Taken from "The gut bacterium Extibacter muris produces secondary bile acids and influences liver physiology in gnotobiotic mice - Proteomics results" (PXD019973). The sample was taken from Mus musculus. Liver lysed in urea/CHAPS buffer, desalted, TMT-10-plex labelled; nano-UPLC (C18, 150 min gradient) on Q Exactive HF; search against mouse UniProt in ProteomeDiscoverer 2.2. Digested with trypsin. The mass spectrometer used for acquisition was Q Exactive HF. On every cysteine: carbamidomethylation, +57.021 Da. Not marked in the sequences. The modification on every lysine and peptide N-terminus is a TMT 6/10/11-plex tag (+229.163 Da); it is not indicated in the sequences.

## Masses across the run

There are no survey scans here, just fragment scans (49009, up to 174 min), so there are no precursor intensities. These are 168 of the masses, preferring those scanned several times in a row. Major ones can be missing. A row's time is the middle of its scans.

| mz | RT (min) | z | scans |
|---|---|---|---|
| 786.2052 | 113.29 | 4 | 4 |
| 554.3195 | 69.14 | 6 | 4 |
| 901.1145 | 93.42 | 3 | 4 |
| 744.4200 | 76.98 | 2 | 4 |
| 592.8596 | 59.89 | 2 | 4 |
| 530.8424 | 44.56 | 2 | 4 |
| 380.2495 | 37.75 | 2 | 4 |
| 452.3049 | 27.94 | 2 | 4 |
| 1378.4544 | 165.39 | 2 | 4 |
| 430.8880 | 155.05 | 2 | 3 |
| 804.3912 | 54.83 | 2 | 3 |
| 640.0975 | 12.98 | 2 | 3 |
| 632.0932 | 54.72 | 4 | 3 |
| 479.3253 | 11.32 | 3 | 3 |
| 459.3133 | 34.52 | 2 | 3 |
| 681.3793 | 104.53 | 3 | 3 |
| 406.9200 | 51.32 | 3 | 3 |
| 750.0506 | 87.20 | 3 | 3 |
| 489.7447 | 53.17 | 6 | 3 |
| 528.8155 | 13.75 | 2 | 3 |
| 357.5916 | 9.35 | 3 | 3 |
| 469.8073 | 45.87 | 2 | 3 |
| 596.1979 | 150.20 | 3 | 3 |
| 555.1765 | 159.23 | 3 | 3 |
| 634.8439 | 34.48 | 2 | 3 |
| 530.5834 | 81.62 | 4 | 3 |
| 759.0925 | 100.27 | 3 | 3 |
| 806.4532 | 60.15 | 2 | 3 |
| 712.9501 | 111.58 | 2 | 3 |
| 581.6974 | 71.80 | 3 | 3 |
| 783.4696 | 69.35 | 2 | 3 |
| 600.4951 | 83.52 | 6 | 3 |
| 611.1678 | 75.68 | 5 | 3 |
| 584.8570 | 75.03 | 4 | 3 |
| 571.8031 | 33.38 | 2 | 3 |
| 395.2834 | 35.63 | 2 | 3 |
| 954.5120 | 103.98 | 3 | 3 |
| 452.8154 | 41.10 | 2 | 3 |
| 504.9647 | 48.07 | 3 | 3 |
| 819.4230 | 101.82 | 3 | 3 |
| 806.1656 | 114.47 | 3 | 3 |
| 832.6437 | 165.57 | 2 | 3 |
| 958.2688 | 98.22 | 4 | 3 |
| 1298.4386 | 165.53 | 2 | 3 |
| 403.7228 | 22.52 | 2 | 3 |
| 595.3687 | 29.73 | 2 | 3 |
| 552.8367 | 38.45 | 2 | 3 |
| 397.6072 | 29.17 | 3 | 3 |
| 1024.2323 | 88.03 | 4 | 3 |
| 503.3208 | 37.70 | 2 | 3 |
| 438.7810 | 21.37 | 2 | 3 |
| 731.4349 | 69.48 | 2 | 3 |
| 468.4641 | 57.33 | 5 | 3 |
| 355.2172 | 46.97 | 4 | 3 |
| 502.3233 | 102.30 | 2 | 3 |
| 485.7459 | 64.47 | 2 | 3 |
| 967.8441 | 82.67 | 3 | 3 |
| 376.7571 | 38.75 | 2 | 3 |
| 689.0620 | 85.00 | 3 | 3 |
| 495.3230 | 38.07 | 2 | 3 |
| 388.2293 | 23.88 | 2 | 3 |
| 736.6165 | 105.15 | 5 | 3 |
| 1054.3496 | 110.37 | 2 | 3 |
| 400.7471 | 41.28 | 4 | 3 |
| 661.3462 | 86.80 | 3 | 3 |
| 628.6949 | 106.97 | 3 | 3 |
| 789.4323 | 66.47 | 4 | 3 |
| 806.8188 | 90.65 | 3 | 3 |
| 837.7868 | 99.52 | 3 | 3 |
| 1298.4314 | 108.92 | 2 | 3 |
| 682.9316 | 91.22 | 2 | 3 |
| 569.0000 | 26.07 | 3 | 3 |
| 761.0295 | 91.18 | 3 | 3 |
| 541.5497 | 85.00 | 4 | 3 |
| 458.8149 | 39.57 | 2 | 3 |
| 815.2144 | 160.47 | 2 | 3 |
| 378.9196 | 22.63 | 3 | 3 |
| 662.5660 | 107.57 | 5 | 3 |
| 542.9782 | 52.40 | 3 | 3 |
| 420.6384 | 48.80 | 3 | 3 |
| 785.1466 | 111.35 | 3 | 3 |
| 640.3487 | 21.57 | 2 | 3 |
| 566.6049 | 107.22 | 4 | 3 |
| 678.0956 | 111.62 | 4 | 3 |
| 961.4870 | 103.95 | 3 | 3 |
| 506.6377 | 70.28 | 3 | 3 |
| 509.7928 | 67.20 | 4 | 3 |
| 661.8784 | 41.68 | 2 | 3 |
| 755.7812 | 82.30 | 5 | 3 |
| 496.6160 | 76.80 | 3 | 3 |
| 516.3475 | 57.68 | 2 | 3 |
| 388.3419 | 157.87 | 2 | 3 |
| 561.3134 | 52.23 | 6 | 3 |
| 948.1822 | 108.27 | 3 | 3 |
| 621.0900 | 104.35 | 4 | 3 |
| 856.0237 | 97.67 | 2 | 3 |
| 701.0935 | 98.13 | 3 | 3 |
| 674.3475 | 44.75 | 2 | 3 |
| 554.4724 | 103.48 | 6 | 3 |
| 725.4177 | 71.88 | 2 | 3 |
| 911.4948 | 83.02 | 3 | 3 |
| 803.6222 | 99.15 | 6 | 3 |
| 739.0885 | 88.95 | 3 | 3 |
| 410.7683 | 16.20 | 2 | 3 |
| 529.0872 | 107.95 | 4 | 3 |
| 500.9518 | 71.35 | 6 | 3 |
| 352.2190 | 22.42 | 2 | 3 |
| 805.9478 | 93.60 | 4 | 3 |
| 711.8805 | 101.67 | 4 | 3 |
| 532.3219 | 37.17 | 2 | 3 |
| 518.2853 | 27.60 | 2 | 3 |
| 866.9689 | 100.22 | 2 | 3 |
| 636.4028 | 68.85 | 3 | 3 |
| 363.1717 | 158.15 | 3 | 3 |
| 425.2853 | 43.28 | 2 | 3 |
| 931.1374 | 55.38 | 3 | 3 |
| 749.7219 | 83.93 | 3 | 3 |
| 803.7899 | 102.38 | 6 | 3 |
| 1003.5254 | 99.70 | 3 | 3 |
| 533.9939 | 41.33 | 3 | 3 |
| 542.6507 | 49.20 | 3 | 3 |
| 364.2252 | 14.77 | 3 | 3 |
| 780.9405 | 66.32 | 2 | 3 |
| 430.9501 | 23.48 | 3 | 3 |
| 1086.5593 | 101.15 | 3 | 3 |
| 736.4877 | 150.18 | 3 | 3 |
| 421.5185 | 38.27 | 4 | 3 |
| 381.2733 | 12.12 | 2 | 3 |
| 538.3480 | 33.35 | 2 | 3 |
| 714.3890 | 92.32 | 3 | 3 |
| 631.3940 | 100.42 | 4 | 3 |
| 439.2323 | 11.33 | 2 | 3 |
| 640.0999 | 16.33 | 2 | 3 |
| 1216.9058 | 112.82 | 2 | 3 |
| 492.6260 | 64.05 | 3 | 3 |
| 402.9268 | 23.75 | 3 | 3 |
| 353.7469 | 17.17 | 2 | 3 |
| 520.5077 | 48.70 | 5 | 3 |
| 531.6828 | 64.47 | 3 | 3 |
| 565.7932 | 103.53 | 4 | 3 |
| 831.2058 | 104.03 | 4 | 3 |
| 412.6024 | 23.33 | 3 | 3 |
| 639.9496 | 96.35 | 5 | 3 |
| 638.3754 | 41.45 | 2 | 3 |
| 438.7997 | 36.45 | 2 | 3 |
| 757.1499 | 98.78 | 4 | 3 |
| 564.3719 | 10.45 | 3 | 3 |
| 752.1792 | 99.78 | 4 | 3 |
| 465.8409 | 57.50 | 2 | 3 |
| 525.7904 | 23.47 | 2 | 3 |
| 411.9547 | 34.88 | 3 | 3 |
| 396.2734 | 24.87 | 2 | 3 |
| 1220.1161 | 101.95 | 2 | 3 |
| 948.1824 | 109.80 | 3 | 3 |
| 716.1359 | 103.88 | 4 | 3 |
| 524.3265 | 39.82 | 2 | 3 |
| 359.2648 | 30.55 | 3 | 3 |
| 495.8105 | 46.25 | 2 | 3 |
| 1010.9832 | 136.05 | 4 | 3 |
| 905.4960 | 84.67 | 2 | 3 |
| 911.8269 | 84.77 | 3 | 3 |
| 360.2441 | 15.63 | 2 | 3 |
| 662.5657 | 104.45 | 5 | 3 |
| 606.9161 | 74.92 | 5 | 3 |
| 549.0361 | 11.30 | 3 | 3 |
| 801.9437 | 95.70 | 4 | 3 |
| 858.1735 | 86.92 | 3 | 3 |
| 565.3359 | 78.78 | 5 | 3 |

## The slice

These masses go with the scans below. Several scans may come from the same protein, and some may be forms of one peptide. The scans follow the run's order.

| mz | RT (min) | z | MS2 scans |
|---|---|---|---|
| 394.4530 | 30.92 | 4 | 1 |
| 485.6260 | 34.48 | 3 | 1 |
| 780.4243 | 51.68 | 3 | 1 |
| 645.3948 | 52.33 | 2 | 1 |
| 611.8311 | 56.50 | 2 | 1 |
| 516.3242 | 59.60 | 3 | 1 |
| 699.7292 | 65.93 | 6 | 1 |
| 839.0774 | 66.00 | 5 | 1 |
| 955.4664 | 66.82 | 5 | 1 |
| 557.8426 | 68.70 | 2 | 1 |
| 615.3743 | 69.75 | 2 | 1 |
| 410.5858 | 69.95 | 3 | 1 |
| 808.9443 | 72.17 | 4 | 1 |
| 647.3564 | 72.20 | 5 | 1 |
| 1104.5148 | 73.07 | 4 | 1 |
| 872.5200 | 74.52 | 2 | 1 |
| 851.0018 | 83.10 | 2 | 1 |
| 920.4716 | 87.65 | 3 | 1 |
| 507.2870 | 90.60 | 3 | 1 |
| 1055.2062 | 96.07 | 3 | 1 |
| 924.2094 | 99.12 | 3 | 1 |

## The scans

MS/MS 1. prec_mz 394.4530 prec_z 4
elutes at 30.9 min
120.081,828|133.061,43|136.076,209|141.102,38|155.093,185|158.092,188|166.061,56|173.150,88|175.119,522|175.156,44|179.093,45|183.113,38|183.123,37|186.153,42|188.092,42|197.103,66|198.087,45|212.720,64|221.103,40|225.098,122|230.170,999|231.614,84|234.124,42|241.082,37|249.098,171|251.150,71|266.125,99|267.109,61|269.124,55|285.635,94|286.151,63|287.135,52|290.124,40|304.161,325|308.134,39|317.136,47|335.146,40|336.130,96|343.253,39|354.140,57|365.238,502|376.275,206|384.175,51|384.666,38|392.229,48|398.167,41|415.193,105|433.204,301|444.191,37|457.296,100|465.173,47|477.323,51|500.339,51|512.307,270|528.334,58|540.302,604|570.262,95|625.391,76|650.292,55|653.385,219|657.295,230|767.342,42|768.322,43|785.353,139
What each peak is:
175.119	y1 +R
304.161	y2 +E
433.204	y3 +E
570.262	y4 +H
285.635	y4^2
657.295	y5 +S
785.353	y6 +Q
540.302	b2 +YF
653.385	b3 +L
158.092	y1-NH3
286.151	y2-H2O
287.135	y2-NH3
415.193	y3-H2O
767.342	y6-H2O
768.322	y6-NH3
384.175	y6-H2O^2
384.666	y6-NH3^2
365.238	a1
512.307	a2
625.391	a3
197.103	int SH-CO
225.098	int SH
249.098	int HE-H2O
251.150	int LH
266.125	int HQ
267.109	int HE
336.130	int SHE-H2O
354.140	int SHE
120.081	Imm-F
136.076	Imm-Y
230.170	whole tag
Best candidate: YFLHQSHEER
Confidence: secure, 99%
From: Ferritin heavy chain (Fth1, P09528)

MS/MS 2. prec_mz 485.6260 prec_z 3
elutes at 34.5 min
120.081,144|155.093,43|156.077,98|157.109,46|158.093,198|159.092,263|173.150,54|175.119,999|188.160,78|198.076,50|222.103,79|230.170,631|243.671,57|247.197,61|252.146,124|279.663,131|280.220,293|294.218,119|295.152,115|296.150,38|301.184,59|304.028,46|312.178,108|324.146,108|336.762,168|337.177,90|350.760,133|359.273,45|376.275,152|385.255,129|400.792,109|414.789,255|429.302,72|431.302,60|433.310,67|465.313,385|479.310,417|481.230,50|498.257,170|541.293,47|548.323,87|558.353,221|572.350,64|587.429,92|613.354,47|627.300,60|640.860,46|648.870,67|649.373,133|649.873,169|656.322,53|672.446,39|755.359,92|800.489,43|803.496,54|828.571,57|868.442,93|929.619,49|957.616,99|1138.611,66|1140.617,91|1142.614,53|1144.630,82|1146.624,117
What each peak is:
175.119	y1 +R
312.178	y2 +H
498.257	y3 +W
627.300	y4 +E
755.359	y5 +Q
868.442	y6 +I
587.429	b1 +K
294.218	b1^2
350.760	b2^2 +I
828.571	b3 +Q
414.789	b3^2
957.616	b4 +E
479.310	b4^2
572.350	b5^2 +W
157.109	y1-H2O
158.093	y1-NH3
295.152	y2-NH3
481.230	y3-NH3
929.619	a4
296.150	int WH-CO
324.146	int WH
159.092	Imm-W
230.170	whole tag
Best candidate: KIQEWHR
Confidence: secure, 99%
From: Carboxylesterase 3A (Ces3a, Q63880) (or a close relative)

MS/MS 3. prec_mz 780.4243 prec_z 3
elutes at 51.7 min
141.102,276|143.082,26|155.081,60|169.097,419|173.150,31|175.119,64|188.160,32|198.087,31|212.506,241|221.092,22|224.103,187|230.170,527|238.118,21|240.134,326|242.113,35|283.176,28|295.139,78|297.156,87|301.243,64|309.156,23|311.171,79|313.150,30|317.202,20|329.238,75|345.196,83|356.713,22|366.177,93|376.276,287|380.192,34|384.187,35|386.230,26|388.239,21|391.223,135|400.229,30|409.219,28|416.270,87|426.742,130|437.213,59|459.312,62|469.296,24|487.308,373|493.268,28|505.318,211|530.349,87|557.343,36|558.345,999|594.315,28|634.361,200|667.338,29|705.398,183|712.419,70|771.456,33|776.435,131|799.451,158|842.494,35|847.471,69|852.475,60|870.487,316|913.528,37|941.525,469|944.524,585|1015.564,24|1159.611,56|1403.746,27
What each peak is:
376.276	y1 +K
505.318	y2 +E
634.361	y3 +E
705.398	y4 +A
776.435	y5 +A
847.471	y6 +A
944.524	y7 +P
1015.564	y8 +A
1159.611	y10 +GS
329.238	b1 +V
416.270	b2 +S
487.308	b3 +A
558.345	b4 +A
712.419	b6 +PG
799.451	b7 +S
870.487	b8 +A
941.525	b9 +A
469.296	b3-H2O
852.475	b8-H2O
301.243	a1
459.312	a3
530.349	a4
771.456	a7
842.494	a8
913.528	a9
141.102	int AP-CO
143.082	int AA
155.081	int PG
169.097	int AP
224.103	int PGS-H2O
240.134	int AAP
242.113	int PGS
297.156	int AAPG
311.171	int AAPA
313.150	int APGS
384.187	int PGSAA
230.170	whole tag
Best candidate: VSAAPGSAAPAAGSAPAAAEEK
Confidence: secure, 99%
From: Large ribosomal subunit protein P2 (Rplp2, P99027)

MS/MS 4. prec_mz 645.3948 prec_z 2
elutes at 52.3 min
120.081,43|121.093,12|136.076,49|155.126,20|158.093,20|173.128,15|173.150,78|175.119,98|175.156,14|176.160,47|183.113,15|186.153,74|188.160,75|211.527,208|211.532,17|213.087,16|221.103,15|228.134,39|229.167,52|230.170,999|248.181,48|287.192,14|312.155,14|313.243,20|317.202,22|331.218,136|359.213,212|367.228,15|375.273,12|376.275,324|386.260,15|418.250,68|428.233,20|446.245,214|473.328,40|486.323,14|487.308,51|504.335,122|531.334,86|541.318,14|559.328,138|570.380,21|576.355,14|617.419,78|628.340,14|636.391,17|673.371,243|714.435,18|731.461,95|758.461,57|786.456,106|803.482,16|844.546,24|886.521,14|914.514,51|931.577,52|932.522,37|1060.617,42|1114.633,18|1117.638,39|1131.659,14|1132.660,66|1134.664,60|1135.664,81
What each peak is:
376.275	y1 +K
504.335	y2 +Q
617.419	y3 +L
731.461	y4 +N
844.546	y5 +I
931.577	y6 +S
359.213	b1 +E
446.245	b2 +S
559.328	b3 +I
673.371	b4 +N
786.456	b5 +L
914.514	b6 +Q
486.323	y2-H2O
487.308	y2-NH3
714.435	y4-NH3
428.233	b2-H2O
541.318	b3-H2O
331.218	a1
418.250	a2
531.334	a3
758.461	a5
886.521	a6
636.391	precursor-H2O^2
228.134	int IN
230.170	whole tag
Best candidate: ESINLQK
Confidence: secure, 99%
From: Epidermal growth factor receptor substrate 15 (Eps15, P42567) (or a close relative)

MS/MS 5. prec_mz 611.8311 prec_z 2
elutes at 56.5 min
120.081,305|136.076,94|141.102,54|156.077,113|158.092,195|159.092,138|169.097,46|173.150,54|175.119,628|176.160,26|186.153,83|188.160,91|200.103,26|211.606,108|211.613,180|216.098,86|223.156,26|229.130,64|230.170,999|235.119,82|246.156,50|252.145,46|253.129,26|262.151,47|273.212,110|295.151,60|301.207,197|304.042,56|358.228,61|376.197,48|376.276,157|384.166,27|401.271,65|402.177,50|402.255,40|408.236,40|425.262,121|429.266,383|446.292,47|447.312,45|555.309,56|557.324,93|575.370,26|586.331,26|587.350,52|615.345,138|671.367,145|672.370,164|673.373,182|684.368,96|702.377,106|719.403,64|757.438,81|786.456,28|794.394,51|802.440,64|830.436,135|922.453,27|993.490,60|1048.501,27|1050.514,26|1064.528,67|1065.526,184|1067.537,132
What each peak is:
175.119	y1 +R
246.156	y2 +A
794.394	y6
922.453	y7 +Q
301.207	b1 +A
429.266	b2 +Q
615.345	b3 +W
702.377	b4 +S
830.436	b5 +Q
158.092	y1-NH3
229.130	y2-NH3
376.197	y3-NH3
684.368	b4-H2O
273.212	a1
401.271	a2
587.350	a3
802.440	a5
384.166	int QWS-H2O
402.177	int QWS
120.081	Imm-F
159.092	Imm-W
230.170	whole tag
Best candidate: AQWSQFAR
Confidence: secure, 99%
From: Carboxylesterase 3A (Ces3a, Q63880) (or a close relative)

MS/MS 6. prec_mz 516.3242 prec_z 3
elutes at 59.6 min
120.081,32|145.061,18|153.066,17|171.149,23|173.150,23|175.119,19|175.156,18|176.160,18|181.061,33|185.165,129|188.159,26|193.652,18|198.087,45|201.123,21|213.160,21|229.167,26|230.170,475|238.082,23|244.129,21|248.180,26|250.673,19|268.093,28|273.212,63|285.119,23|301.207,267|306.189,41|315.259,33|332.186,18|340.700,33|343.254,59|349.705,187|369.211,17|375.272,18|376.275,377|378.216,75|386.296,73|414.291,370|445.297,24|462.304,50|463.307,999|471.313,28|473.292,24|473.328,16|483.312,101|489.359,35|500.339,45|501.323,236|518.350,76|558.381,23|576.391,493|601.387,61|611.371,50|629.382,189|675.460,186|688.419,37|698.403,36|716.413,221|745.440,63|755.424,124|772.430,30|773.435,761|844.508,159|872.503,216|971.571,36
What each peak is:
376.275	y1 +K
463.307	y2 +S
576.391	y3 +I
675.460	y4 +V
301.207	b1 +A
414.291	b2 +I
501.323	b3 +S
629.382	b4 +Q
716.413	b5 +S
773.435	b6 +G
872.503	b7 +V
971.571	b8 +V
445.297	y2-H2O
558.381	y3-H2O
483.312	b3-H2O
611.371	b4-H2O
698.403	b5-H2O
755.424	b6-H2O
273.212	a1
386.296	a2
473.328	a3
601.387	a4
688.419	a5
745.440	a6
844.508	a7
145.061	int SG
185.165	int VI-CO
201.123	int IS
213.160	int VI
244.129	int SGV
230.170	whole tag
Best candidate: AISQSGVVISK
Confidence: secure, 99%
From: Carboxylesterase 3A (Ces3a, Q63880)

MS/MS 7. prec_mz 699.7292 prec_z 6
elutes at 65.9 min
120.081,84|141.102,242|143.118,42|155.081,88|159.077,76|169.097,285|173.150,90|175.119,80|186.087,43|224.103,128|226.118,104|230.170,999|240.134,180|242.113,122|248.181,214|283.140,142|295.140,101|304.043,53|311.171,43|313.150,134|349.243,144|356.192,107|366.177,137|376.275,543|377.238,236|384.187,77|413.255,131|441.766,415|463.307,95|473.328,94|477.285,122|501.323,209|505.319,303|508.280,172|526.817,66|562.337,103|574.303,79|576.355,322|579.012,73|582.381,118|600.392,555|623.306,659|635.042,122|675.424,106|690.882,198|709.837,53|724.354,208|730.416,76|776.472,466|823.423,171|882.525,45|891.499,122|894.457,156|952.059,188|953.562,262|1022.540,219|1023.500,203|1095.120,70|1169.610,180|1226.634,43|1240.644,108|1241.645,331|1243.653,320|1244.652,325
What each peak is:
376.275	y1 +K
505.319	y2 +E
579.012	y9^3
952.059	y11^2 +PA
635.042	y11^3
1095.120	y15^2
730.416	y15^3
501.323	b3 +LAS
600.392	b4 +V
882.525	b8
953.562	b9 +A
582.381	b4-H2O
473.328	a3
186.087	int AGG
224.103	int PGS-H2O
226.118	int PAG
240.134	int AAP
242.113	int PGS
283.140	int PAGG
311.171	int AAPA
313.150	int APGS
384.187	int PGSAA
230.170	whole tag
Best candidate: LASVPAGGAVAVSAAPGSAAPAAGSAPAAAEEKKDEK picked at isotope +2
Confidence: probable, 90%
From: Large ribosomal subunit protein P2 (Rplp2, P99027)

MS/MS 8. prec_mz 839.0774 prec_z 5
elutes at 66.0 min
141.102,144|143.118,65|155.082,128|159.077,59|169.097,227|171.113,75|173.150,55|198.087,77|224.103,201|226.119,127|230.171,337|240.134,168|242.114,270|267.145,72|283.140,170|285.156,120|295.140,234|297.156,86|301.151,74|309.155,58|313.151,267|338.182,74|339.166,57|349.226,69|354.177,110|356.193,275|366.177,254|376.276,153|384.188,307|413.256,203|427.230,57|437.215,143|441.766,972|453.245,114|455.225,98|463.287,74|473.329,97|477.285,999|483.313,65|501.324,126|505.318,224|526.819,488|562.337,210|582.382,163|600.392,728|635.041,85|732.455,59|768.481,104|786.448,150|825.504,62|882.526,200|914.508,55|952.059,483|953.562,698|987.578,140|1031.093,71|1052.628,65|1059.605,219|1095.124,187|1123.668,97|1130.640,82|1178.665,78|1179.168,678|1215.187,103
What each peak is:
376.276	y1 +K
505.318	y2 +E
732.455	y6^2
952.059	y11^2
635.041	y11^3
987.578	y12^2 +A
1031.093	y13^2 +S
1059.605	y14^2 +G
1095.124	y15^2 +A
1130.640	y16^2 +A
1179.168	y17^2 +P
786.448	y17^3
501.324	b3 +LAS
600.392	b4 +V
768.481	b6 +PA
825.504	b7 +G
882.526	b8 +G
953.562	b9 +A
1052.628	b10 +V
1123.668	b11 +A
483.313	b3-H2O
582.382	b4-H2O
473.329	a3
224.103	int PGS-H2O
226.119	int PAG
240.134	int AAP
242.114	int PGS
283.140	int PAGG
285.156	int GGAV
297.156	int AAPG
313.151	int APGS
354.177	int PAGGA
384.188	int PGSAA
453.245	int PAGGAV
455.225	int PAAGSA
230.171	whole tag
Best candidate: LASVPAGGAVAVSAAPGSAAPAAGSAPAAAEEKKDEK
Confidence: secure, 99%
From: Large ribosomal subunit protein P2 (Rplp2, P99027)

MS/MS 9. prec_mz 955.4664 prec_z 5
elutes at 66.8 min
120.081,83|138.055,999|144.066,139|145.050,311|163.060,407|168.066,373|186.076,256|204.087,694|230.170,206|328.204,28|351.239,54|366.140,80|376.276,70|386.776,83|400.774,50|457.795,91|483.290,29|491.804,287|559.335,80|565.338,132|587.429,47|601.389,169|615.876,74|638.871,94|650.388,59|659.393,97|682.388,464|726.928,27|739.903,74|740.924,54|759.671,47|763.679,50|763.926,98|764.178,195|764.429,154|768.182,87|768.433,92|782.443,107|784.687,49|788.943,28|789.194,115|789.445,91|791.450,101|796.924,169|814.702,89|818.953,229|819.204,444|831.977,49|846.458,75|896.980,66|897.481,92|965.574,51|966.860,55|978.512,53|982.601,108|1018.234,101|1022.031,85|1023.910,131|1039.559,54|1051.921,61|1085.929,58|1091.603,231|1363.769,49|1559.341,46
What each peak is: none made
Best candidate: unknown

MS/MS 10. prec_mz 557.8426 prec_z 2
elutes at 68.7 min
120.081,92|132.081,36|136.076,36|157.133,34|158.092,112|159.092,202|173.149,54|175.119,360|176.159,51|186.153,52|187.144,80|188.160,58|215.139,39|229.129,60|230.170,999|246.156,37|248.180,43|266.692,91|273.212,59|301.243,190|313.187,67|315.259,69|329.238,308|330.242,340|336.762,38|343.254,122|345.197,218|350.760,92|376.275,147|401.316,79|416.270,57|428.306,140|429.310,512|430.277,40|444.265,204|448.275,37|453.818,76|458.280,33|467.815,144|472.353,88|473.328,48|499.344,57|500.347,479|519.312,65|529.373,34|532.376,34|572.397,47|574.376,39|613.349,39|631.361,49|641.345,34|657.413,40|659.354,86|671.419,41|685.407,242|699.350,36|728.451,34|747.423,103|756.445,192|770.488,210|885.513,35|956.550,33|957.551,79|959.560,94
What each peak is:
175.119	y1 +R
246.156	y2 +A
430.277	y4 +AL
671.419	y6 +LQ
770.488	y7 +V
345.197	b1 +D
444.265	b2 +V
685.407	b4 +LQ
756.445	b5 +A
158.092	y1-NH3
229.129	y2-NH3
416.270	a2
657.413	a4
728.451	a5
313.187	int LQA
230.170	whole tag
Best candidate: DVLQALAR
Confidence: secure, 99%
From: Receptor expression-enhancing protein 6 (Reep6, Q9JM62)

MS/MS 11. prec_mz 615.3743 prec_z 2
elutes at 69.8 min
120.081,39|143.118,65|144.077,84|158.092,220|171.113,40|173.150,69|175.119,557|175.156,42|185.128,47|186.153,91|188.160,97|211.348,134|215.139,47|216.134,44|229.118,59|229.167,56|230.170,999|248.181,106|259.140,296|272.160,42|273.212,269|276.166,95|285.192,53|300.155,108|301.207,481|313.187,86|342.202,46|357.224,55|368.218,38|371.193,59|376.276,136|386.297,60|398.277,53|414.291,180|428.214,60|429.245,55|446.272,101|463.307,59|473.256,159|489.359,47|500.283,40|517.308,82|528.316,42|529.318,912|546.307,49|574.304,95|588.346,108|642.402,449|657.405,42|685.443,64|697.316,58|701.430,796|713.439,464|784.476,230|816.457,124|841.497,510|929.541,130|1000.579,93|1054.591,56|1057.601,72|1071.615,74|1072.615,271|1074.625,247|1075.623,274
What each peak is:
175.119	y1 +R
276.166	y2 +T
446.272	y4 +GI
517.308	y5 +A
588.346	y6 +A
701.430	y7 +L
816.457	y8 +D
929.541	y9 +L
301.207	b1 +A
414.291	b2 +L
529.318	b3 +D
642.402	b4 +L
713.439	b5 +A
784.476	b6 +A
841.497	b7 +G
158.092	y1-NH3
259.140	y2-NH3
429.245	y4-NH3
500.283	y5-NH3
273.212	a1
386.297	a2
685.443	a5
143.118	int GI-CO
171.113	int GI
185.128	int LA
215.139	int IT
229.118	int LD
272.160	int GIT
300.155	int DLA
313.187	int LAAG
342.202	int LDL
371.193	int DLAA
230.170	whole tag
Best candidate: ALDLAAGITR
Confidence: secure, 99%
From: Receptor expression-enhancing protein 6 (Reep6, Q9JM62)

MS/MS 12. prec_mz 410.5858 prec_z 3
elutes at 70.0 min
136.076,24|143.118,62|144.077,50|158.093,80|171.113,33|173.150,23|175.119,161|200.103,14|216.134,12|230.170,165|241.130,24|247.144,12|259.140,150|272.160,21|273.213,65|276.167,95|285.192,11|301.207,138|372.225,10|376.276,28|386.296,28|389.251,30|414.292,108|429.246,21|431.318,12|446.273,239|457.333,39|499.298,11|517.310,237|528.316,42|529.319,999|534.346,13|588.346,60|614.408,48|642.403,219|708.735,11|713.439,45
The same neutral mass as scan 11, in a different charge state and at about the same time. Shared peaks include scan 11's b3, b4, b5, y1, y2, y4, y5 and y6.
What each peak is:
175.119	y1 +R
276.167	y2 +T
389.251	y3 +I
446.273	y4 +G
517.310	y5 +A
588.346	y6 +A
301.207	b1 +A
414.292	b2 +L
529.319	b3 +D
642.403	b4 +L
713.439	b5 +A
158.093	y1-NH3
259.140	y2-NH3
372.225	y3-NH3
429.246	y4-NH3
499.298	y5-H2O
273.213	a1
386.296	a2
614.408	a4
143.118	int GI-CO
171.113	int GI
200.103	int AAG
272.160	int GIT
230.170	whole tag
Best candidate: ALDLAAGITR
Confidence: secure, 99%
From: Receptor expression-enhancing protein 6 (Reep6, Q9JM62)

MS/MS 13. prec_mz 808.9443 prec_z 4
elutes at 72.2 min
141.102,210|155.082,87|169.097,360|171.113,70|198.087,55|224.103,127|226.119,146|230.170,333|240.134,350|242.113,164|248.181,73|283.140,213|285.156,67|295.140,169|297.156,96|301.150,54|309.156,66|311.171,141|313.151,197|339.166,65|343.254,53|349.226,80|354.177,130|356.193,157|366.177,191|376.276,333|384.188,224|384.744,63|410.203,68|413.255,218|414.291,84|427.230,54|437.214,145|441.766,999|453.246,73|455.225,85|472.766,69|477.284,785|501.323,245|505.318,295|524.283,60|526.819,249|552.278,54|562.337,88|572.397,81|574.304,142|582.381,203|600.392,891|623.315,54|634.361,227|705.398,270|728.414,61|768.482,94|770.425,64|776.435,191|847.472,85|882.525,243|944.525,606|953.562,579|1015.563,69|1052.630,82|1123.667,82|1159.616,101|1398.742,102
Relative to scan 3, the neutral mass is about 893.50 Da heavier. Recurring here: scan 3's y2, y3, y4, y5, y6, y7, y8 and y10.
What each peak is:
376.276	y1 +K
505.318	y2 +E
634.361	y3 +E
705.398	y4 +A
776.435	y5 +A
847.472	y6 +A
944.525	y7 +P
472.766	y7^2
1015.563	y8 +A
1159.616	y10 +GS
1398.742	y13 +PAA
343.254	b1 +L
414.291	b2 +A
501.323	b3 +S
600.392	b4 +V
768.482	b6 +PA
882.525	b8 +GG
953.562	b9 +A
1052.630	b10 +V
1123.667	b11 +A
582.381	b4-H2O
572.397	a4
141.102	int PA-CO
155.082	int PG
169.097	int PA
171.113	int AV
224.103	int PGS-H2O
226.119	int PAG
240.134	int AAP
242.113	int PGS
283.140	int PAGG
285.156	int GGAV
297.156	int AAPG
311.171	int AAPA
313.151	int APGS
354.177	int PAGGA
384.188	int PGSAA
453.246	int PAGGAV
455.225	int PAAGSA
230.170	whole tag
Best candidate: LASVPAGGAVAVSAAPGSAAPAAGSAPAAAEEK
Confidence: secure, 99%
From: Large ribosomal subunit protein P2 (Rplp2, P99027)

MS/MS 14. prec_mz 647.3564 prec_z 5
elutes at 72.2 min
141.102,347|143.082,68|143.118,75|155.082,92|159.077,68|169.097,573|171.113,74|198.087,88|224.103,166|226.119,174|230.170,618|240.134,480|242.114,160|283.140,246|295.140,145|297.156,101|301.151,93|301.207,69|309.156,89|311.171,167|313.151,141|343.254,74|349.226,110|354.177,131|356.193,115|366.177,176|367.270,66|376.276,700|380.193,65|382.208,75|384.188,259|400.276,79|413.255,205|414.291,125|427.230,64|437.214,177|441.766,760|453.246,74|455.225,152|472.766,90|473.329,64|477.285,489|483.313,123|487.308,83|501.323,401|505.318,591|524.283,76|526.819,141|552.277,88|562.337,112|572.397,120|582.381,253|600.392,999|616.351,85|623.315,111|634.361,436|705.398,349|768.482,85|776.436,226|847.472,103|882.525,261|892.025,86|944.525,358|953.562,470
The same neutral mass as scan 13, at another charge and at about the same time. The peaks in common include that scan's y1, y2, y3, y4, y5, y6, y7 and y7^2.
What each peak is:
376.276	y1 +K
505.318	y2 +E
634.361	y3 +E
705.398	y4 +A
776.436	y5 +A
847.472	y6 +A
944.525	y7 +P
472.766	y7^2
343.254	b1 +L
414.291	b2 +A
501.323	b3 +S
600.392	b4 +V
768.482	b6 +PA
882.525	b8 +GG
953.562	b9 +A
487.308	y2-H2O
616.351	y3-H2O
483.313	b3-H2O
582.381	b4-H2O
473.329	a3
572.397	a4
141.102	int PA-CO
143.082	int AA
143.118	int AV-CO
155.082	int PG
159.077	int AS
169.097	int PA
171.113	int AV
224.103	int PGS-H2O
226.119	int PAG
240.134	int AAP
242.114	int PGS
283.140	int PAGG
297.156	int AAPG
311.171	int AAPA
313.151	int APGS
354.177	int PAGGA
384.188	int PGSAA
453.246	int PAGGAV
455.225	int PAAGSA
230.170	whole tag
Best candidate: LASVPAGGAVAVSAAPGSAAPAAGSAPAAAEEK
Confidence: probable, 90%
From: Large ribosomal subunit protein P2 (Rplp2, P99027)

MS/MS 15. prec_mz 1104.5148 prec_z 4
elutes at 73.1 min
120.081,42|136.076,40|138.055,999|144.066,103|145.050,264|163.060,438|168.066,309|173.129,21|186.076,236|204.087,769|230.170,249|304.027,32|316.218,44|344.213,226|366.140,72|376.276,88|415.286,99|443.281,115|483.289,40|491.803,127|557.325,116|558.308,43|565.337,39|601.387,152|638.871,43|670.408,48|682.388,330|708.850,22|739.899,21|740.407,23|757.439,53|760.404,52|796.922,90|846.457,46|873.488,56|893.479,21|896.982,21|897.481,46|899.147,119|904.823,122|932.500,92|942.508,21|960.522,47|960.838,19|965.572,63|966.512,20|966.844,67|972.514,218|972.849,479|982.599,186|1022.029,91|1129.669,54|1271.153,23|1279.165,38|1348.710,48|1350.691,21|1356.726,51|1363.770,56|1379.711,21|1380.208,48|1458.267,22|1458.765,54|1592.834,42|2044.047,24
What each peak is:
376.276	y1 +K
601.387	y3 +PQ
982.599	y6 +PQR
491.803	y6^2
1129.669	y7 +F
565.337	y7^2
638.871	y8^2 +F
1363.770	y9 +S
682.388	y9^2
739.899	y10^2 +D
1592.834	y11 +N
796.922	y11^2
846.457	y12^2 +V
896.982	y13^2 +T
1022.029	y15^2 +SY
344.213	b1 +N
443.281	b2 +V
557.325	b3 +N
670.408	b4 +I
757.439	b5 +S
965.572	y6-NH3
483.289	y6-NH3^2
740.407	b5-NH3
316.218	a1
415.286	a2
138.055	ox HexNAc fragment
144.066	ox HexNAc fragment
168.066	ox HexNAc-2H2O
186.076	ox HexNAc-H2O
204.087	ox HexNAc
366.140	ox HexHexNAc
904.823	Y0^3
972.514	Y1^3
1356.726	Y0^2
1458.267	Y1^2
120.081	Imm-F
136.076	Imm-Y
230.170	whole tag
972.849	Y1^3 M+1
1458.765	Y1^2 M+1
Best candidate: NVNISYTVNDSFFPQRPQK + an N-glycan of composition HexNAc2Hex8 (+1702.581 Da) (site open)
Confidence: probable, 90%
From: Carboxylesterase 3A (Ces3a, Q63880)

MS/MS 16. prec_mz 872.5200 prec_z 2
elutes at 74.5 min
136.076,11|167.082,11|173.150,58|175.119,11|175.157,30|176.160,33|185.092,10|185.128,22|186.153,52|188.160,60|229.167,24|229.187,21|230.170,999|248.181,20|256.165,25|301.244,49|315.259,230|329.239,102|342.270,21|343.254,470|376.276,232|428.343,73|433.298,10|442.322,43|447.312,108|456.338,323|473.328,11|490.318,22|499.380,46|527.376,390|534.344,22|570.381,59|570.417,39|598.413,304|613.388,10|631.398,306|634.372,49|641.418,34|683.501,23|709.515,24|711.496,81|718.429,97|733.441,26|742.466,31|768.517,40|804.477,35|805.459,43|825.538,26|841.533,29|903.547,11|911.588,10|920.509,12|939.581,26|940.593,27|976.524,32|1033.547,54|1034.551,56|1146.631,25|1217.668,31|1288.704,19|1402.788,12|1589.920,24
What each peak is:
376.276	y1 +K
447.312	y2 +A
534.344	y3 +S
631.398	y4 +P
718.429	y5 +S
805.459	y6 +S
976.524	y8 +GN
1033.547	y9 +G
1146.631	y10 +L
1217.668	y11 +A
1288.704	y12 +A
343.254	b1 +L
456.338	b2 +L
527.376	b3 +A
598.413	b4 +A
711.496	b5 +L
768.517	b6 +G
825.538	b7 +G
939.581	b8 +N
613.388	y4-H2O
315.259	a1
428.343	a2
499.380	a3
570.417	a4
683.501	a5
911.588	a8
167.082	int SP-H2O
185.092	int SP
185.128	int LA
256.165	int LAA
230.170	whole tag
940.593	b8 M+1
1034.551	y9 M+1
Best candidate: LLAALGGNSSPSAK
Confidence: secure, 99%
From: Large ribosomal subunit protein P2 (Rplp2, P99027)

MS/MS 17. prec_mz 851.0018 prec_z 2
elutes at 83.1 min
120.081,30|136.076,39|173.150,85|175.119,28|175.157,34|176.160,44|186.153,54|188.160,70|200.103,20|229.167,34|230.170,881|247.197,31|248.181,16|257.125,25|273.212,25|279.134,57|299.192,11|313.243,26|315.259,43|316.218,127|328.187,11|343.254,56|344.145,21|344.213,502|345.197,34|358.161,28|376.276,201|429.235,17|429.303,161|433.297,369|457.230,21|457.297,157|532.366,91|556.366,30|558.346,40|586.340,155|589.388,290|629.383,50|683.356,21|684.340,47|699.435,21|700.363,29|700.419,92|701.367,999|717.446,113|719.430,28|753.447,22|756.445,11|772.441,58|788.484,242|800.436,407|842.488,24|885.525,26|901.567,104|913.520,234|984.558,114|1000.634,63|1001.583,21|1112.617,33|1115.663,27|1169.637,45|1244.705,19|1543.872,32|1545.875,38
What each peak is:
376.276	y1 +K
433.297	y2 +G
532.366	y3 +V
589.388	y4 +G
717.446	y5 +Q
788.484	y6 +A
901.567	y7 +I
1000.634	y8 +V
1115.663	y9 +D
1244.705	y10 +E
344.213	b1 +N
457.297	b2 +I
586.340	b3 +E
701.367	b4 +D
800.436	b5 +V
913.520	b6 +I
984.558	b7 +A
1112.617	b8 +Q
1169.637	b9 +G
700.419	y5-NH3
683.356	b4-H2O
684.340	b4-NH3
316.218	a1
429.303	a2
772.441	a5
885.525	a6
842.488	precursor-NH3^2
200.103	int AQ
257.125	int AQG
328.187	int DVI
344.145	int EDV
358.161	int IED
457.230	int IEDV
230.170	whole tag
Best candidate: NIEDVIAQGVGK
Confidence: secure, 99%
From: Large ribosomal subunit protein P2 (Rplp2, P99027)

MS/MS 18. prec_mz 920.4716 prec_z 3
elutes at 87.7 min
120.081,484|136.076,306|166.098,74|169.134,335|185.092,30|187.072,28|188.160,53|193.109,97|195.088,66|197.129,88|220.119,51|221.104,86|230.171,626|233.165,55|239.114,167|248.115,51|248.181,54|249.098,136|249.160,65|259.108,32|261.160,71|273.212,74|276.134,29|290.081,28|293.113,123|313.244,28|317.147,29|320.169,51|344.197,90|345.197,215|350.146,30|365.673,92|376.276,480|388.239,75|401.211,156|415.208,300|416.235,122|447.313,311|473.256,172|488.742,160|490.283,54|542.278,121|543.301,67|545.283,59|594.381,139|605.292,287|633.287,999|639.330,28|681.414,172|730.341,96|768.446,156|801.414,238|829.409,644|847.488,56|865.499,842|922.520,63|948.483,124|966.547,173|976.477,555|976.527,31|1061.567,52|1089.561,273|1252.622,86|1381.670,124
What each peak is:
376.276	y1 +K
447.313	y2 +A
594.381	y3 +F
681.414	y4 +S
768.446	y5 +S
865.499	y6 +P
966.547	y7 +T
345.197	b1 +D
416.235	b2 +A
473.256	b3 +G
633.287	b4 +C
730.341	b5 +P
829.409	b6 +V
976.477	b7 +F
1089.561	b8 +L
1252.622	b9 +Y
1381.670	b10 +E
847.488	y6-H2O
543.301	y8-H2O^2
388.239	a2
605.292	a4
801.414	a6
948.483	a7
1061.567	a8
169.134	int PV-CO
185.092	int PS
197.129	int PV
221.104	int HT-H2O
233.165	int FL-CO
239.114	int HT
261.160	int FL
276.134	int FQ
293.113	int YE
344.197	int PVF
120.081	Imm-F
136.076	Imm-Y
230.171	whole tag
Best candidate: DAGCPVFLYEFQHTPSSFAK
Confidence: secure, 99%
From: Carboxylesterase 3A (Ces3a, Q63880) (or a close relative)

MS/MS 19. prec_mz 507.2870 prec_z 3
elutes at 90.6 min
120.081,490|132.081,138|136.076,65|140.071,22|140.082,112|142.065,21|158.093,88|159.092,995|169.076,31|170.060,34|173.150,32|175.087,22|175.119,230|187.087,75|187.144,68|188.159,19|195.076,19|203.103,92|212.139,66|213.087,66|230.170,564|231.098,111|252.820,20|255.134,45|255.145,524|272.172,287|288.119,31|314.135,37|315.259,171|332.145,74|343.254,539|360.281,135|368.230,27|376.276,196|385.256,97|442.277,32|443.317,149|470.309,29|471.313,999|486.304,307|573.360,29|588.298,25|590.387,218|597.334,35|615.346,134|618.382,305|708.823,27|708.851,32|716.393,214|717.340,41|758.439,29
What each peak is:
175.119	y1 +R
272.172	y2 +P
385.256	y3 +L
486.304	y4 +T
615.346	y5 +E
716.393	y6 +T
343.254	b1 +L
471.313	b2 +Q
618.382	b3 +F
158.093	y1-NH3
255.145	y2-NH3
368.230	y3-NH3
597.334	y5-H2O
315.259	a1
443.317	a2
590.387	a3
203.103	int TE-CO
213.087	int TE-H2O
231.098	int TE
314.135	int TET-H2O
332.145	int TET
120.081	Imm-F
159.092	Imm-W
230.170	whole tag
Best candidate: LQFWTETLPR
Confidence: secure, 99%
From: Carboxylesterase 3A (Ces3a, Q63880) (or a close relative)

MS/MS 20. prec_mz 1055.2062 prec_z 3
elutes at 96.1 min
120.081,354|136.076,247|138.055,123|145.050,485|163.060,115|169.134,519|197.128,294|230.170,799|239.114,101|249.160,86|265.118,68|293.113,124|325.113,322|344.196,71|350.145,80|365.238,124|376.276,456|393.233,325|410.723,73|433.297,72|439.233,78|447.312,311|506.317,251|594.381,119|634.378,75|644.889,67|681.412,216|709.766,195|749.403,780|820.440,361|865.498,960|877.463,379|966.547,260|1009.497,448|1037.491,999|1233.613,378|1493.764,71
Against scan 18, this peptide measures about 404.20 Da heavier. The peaks in common include that scan's y1, y2, y3, y4, y6 and y7. Moved by the same mass: scan 18's b1 to 749.403 (b4 here), b2 to 820.440 (b5 here), b3 to 877.463 (b6 here), b4 to 1037.491 (b7 here), b6 to 1233.613 (b9 here).
What each peak is:
376.276	y1 +K
447.312	y2 +A
594.381	y3 +F
681.412	y4 +S
865.498	y6 +PS
966.547	y7 +T
393.233	b1 +Y
506.317	b2 +L
634.378	b3 +Q
749.403	b4 +D
820.440	b5 +A
877.463	b6 +G
1037.491	b7 +C
1233.613	b9 +PV
1493.764	b11 +FL
365.238	a1
1009.497	a7
169.134	int PV-CO
197.128	int PV
239.114	int HT
265.118	int YE-CO
293.113	int YE
344.196	int PVF
120.081	Imm-F
136.076	Imm-Y
230.170	whole tag
Best candidate: YLQDAGCPVFLYEFQHTPSSFAK
Confidence: secure, 99%
From: Carboxylesterase 3A (Ces3a, Q63880)

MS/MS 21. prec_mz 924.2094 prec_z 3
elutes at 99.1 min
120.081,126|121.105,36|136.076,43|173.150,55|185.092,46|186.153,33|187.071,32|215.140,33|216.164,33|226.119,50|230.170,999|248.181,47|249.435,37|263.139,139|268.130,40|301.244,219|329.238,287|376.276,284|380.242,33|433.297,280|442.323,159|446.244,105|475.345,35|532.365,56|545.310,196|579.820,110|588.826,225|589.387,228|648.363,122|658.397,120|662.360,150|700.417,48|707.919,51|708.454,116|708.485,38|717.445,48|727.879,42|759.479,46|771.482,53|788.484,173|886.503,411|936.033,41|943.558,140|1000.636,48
Compared with scan 17, the neutral mass is about 1069.62 Da heavier. Shared peaks include scan 17's y1, y2, y3, y4, y5, y6 and y8.
What each peak is:
376.276	y1 +K
433.297	y2 +G
532.365	y3 +V
589.387	y4 +G
717.445	y5 +Q
788.484	y6 +A
1000.636	y8 +VI
943.558	y14^2
329.238	b1 +V
442.323	b2 +I
658.397	b4 +SE
771.482	b5 +L
700.417	y5-NH3
301.244	a1
230.170	whole tag
Best candidate: VISELNGKNIEDVIAQGVGK
Confidence: probable, 90%
From: Large ribosomal subunit protein P2 (Rplp2, P99027)

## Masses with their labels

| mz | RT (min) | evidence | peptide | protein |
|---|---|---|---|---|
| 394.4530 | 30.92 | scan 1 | YFLHQSHEER | Fth1 |
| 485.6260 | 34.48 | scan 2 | KIQEWHR | Ces3a (or a close relative) |
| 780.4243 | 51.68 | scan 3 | VSAAPGSAAPAAGSAPAAAEEK | Rplp2 |
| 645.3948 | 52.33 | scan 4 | ESINLQK | Eps15 (or a close relative) |
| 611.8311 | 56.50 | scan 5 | AQWSQFAR | Ces3a (or a close relative) |
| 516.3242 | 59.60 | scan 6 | AISQSGVVISK | Ces3a |
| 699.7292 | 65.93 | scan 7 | LASVPAGGAVAVSAAPGSAAPAAGSAPAAAEEKKDEK picked at isotope +2 | Rplp2 |
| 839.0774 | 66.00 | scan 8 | LASVPAGGAVAVSAAPGSAAPAAGSAPAAAEEKKDEK | Rplp2 |
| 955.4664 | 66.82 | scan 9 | unknown | - |
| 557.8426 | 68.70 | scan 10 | DVLQALAR | Reep6 |
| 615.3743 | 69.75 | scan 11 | ALDLAAGITR | Reep6 |
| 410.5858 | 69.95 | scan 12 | ALDLAAGITR | Reep6 |
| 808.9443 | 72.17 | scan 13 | LASVPAGGAVAVSAAPGSAAPAAGSAPAAAEEK | Rplp2 |
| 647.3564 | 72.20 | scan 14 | LASVPAGGAVAVSAAPGSAAPAAGSAPAAAEEK | Rplp2 |
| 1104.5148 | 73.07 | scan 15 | NVNISYTVNDSFFPQRPQK, carrying an N-glycan of composition HexNAc2Hex8 (+1702.581 Da) at an undetermined site | Ces3a |
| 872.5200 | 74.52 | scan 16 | LLAALGGNSSPSAK | Rplp2 |
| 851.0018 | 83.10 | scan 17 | NIEDVIAQGVGK | Rplp2 |
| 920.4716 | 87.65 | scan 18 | DAGCPVFLYEFQHTPSSFAK | Ces3a (or a close relative) |
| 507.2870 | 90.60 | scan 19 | LQFWTETLPR | Ces3a (or a close relative) |
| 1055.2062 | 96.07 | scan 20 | YLQDAGCPVFLYEFQHTPSSFAK | Ces3a |
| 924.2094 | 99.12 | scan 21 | VISELNGKNIEDVIAQGVGK | Rplp2 |

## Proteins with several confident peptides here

- Scans 2, 5, 6, 15, 18, 19 and 20: 7 peptides of Carboxylesterase 3A (Ces3a, Q63880). These scans cover residues 254-264, 309-327, 428-450, 498-505 and 544-560 of its 571 residues. 4 of the peptides could also come from a close relative.
- Scans 3, 7, 8, 13, 14, 16, 17 and 21: 6 peptides of Large ribosomal subunit protein P2 (Rplp2, P99027). These scans cover residues 8-21 and 42-98 of its 115 residues.
- Scans 10, 11 and 12: 2 peptides of Receptor expression-enhancing protein 6 (Reep6, Q9JM62). These scans cover residues 162-179 of its 201 residues.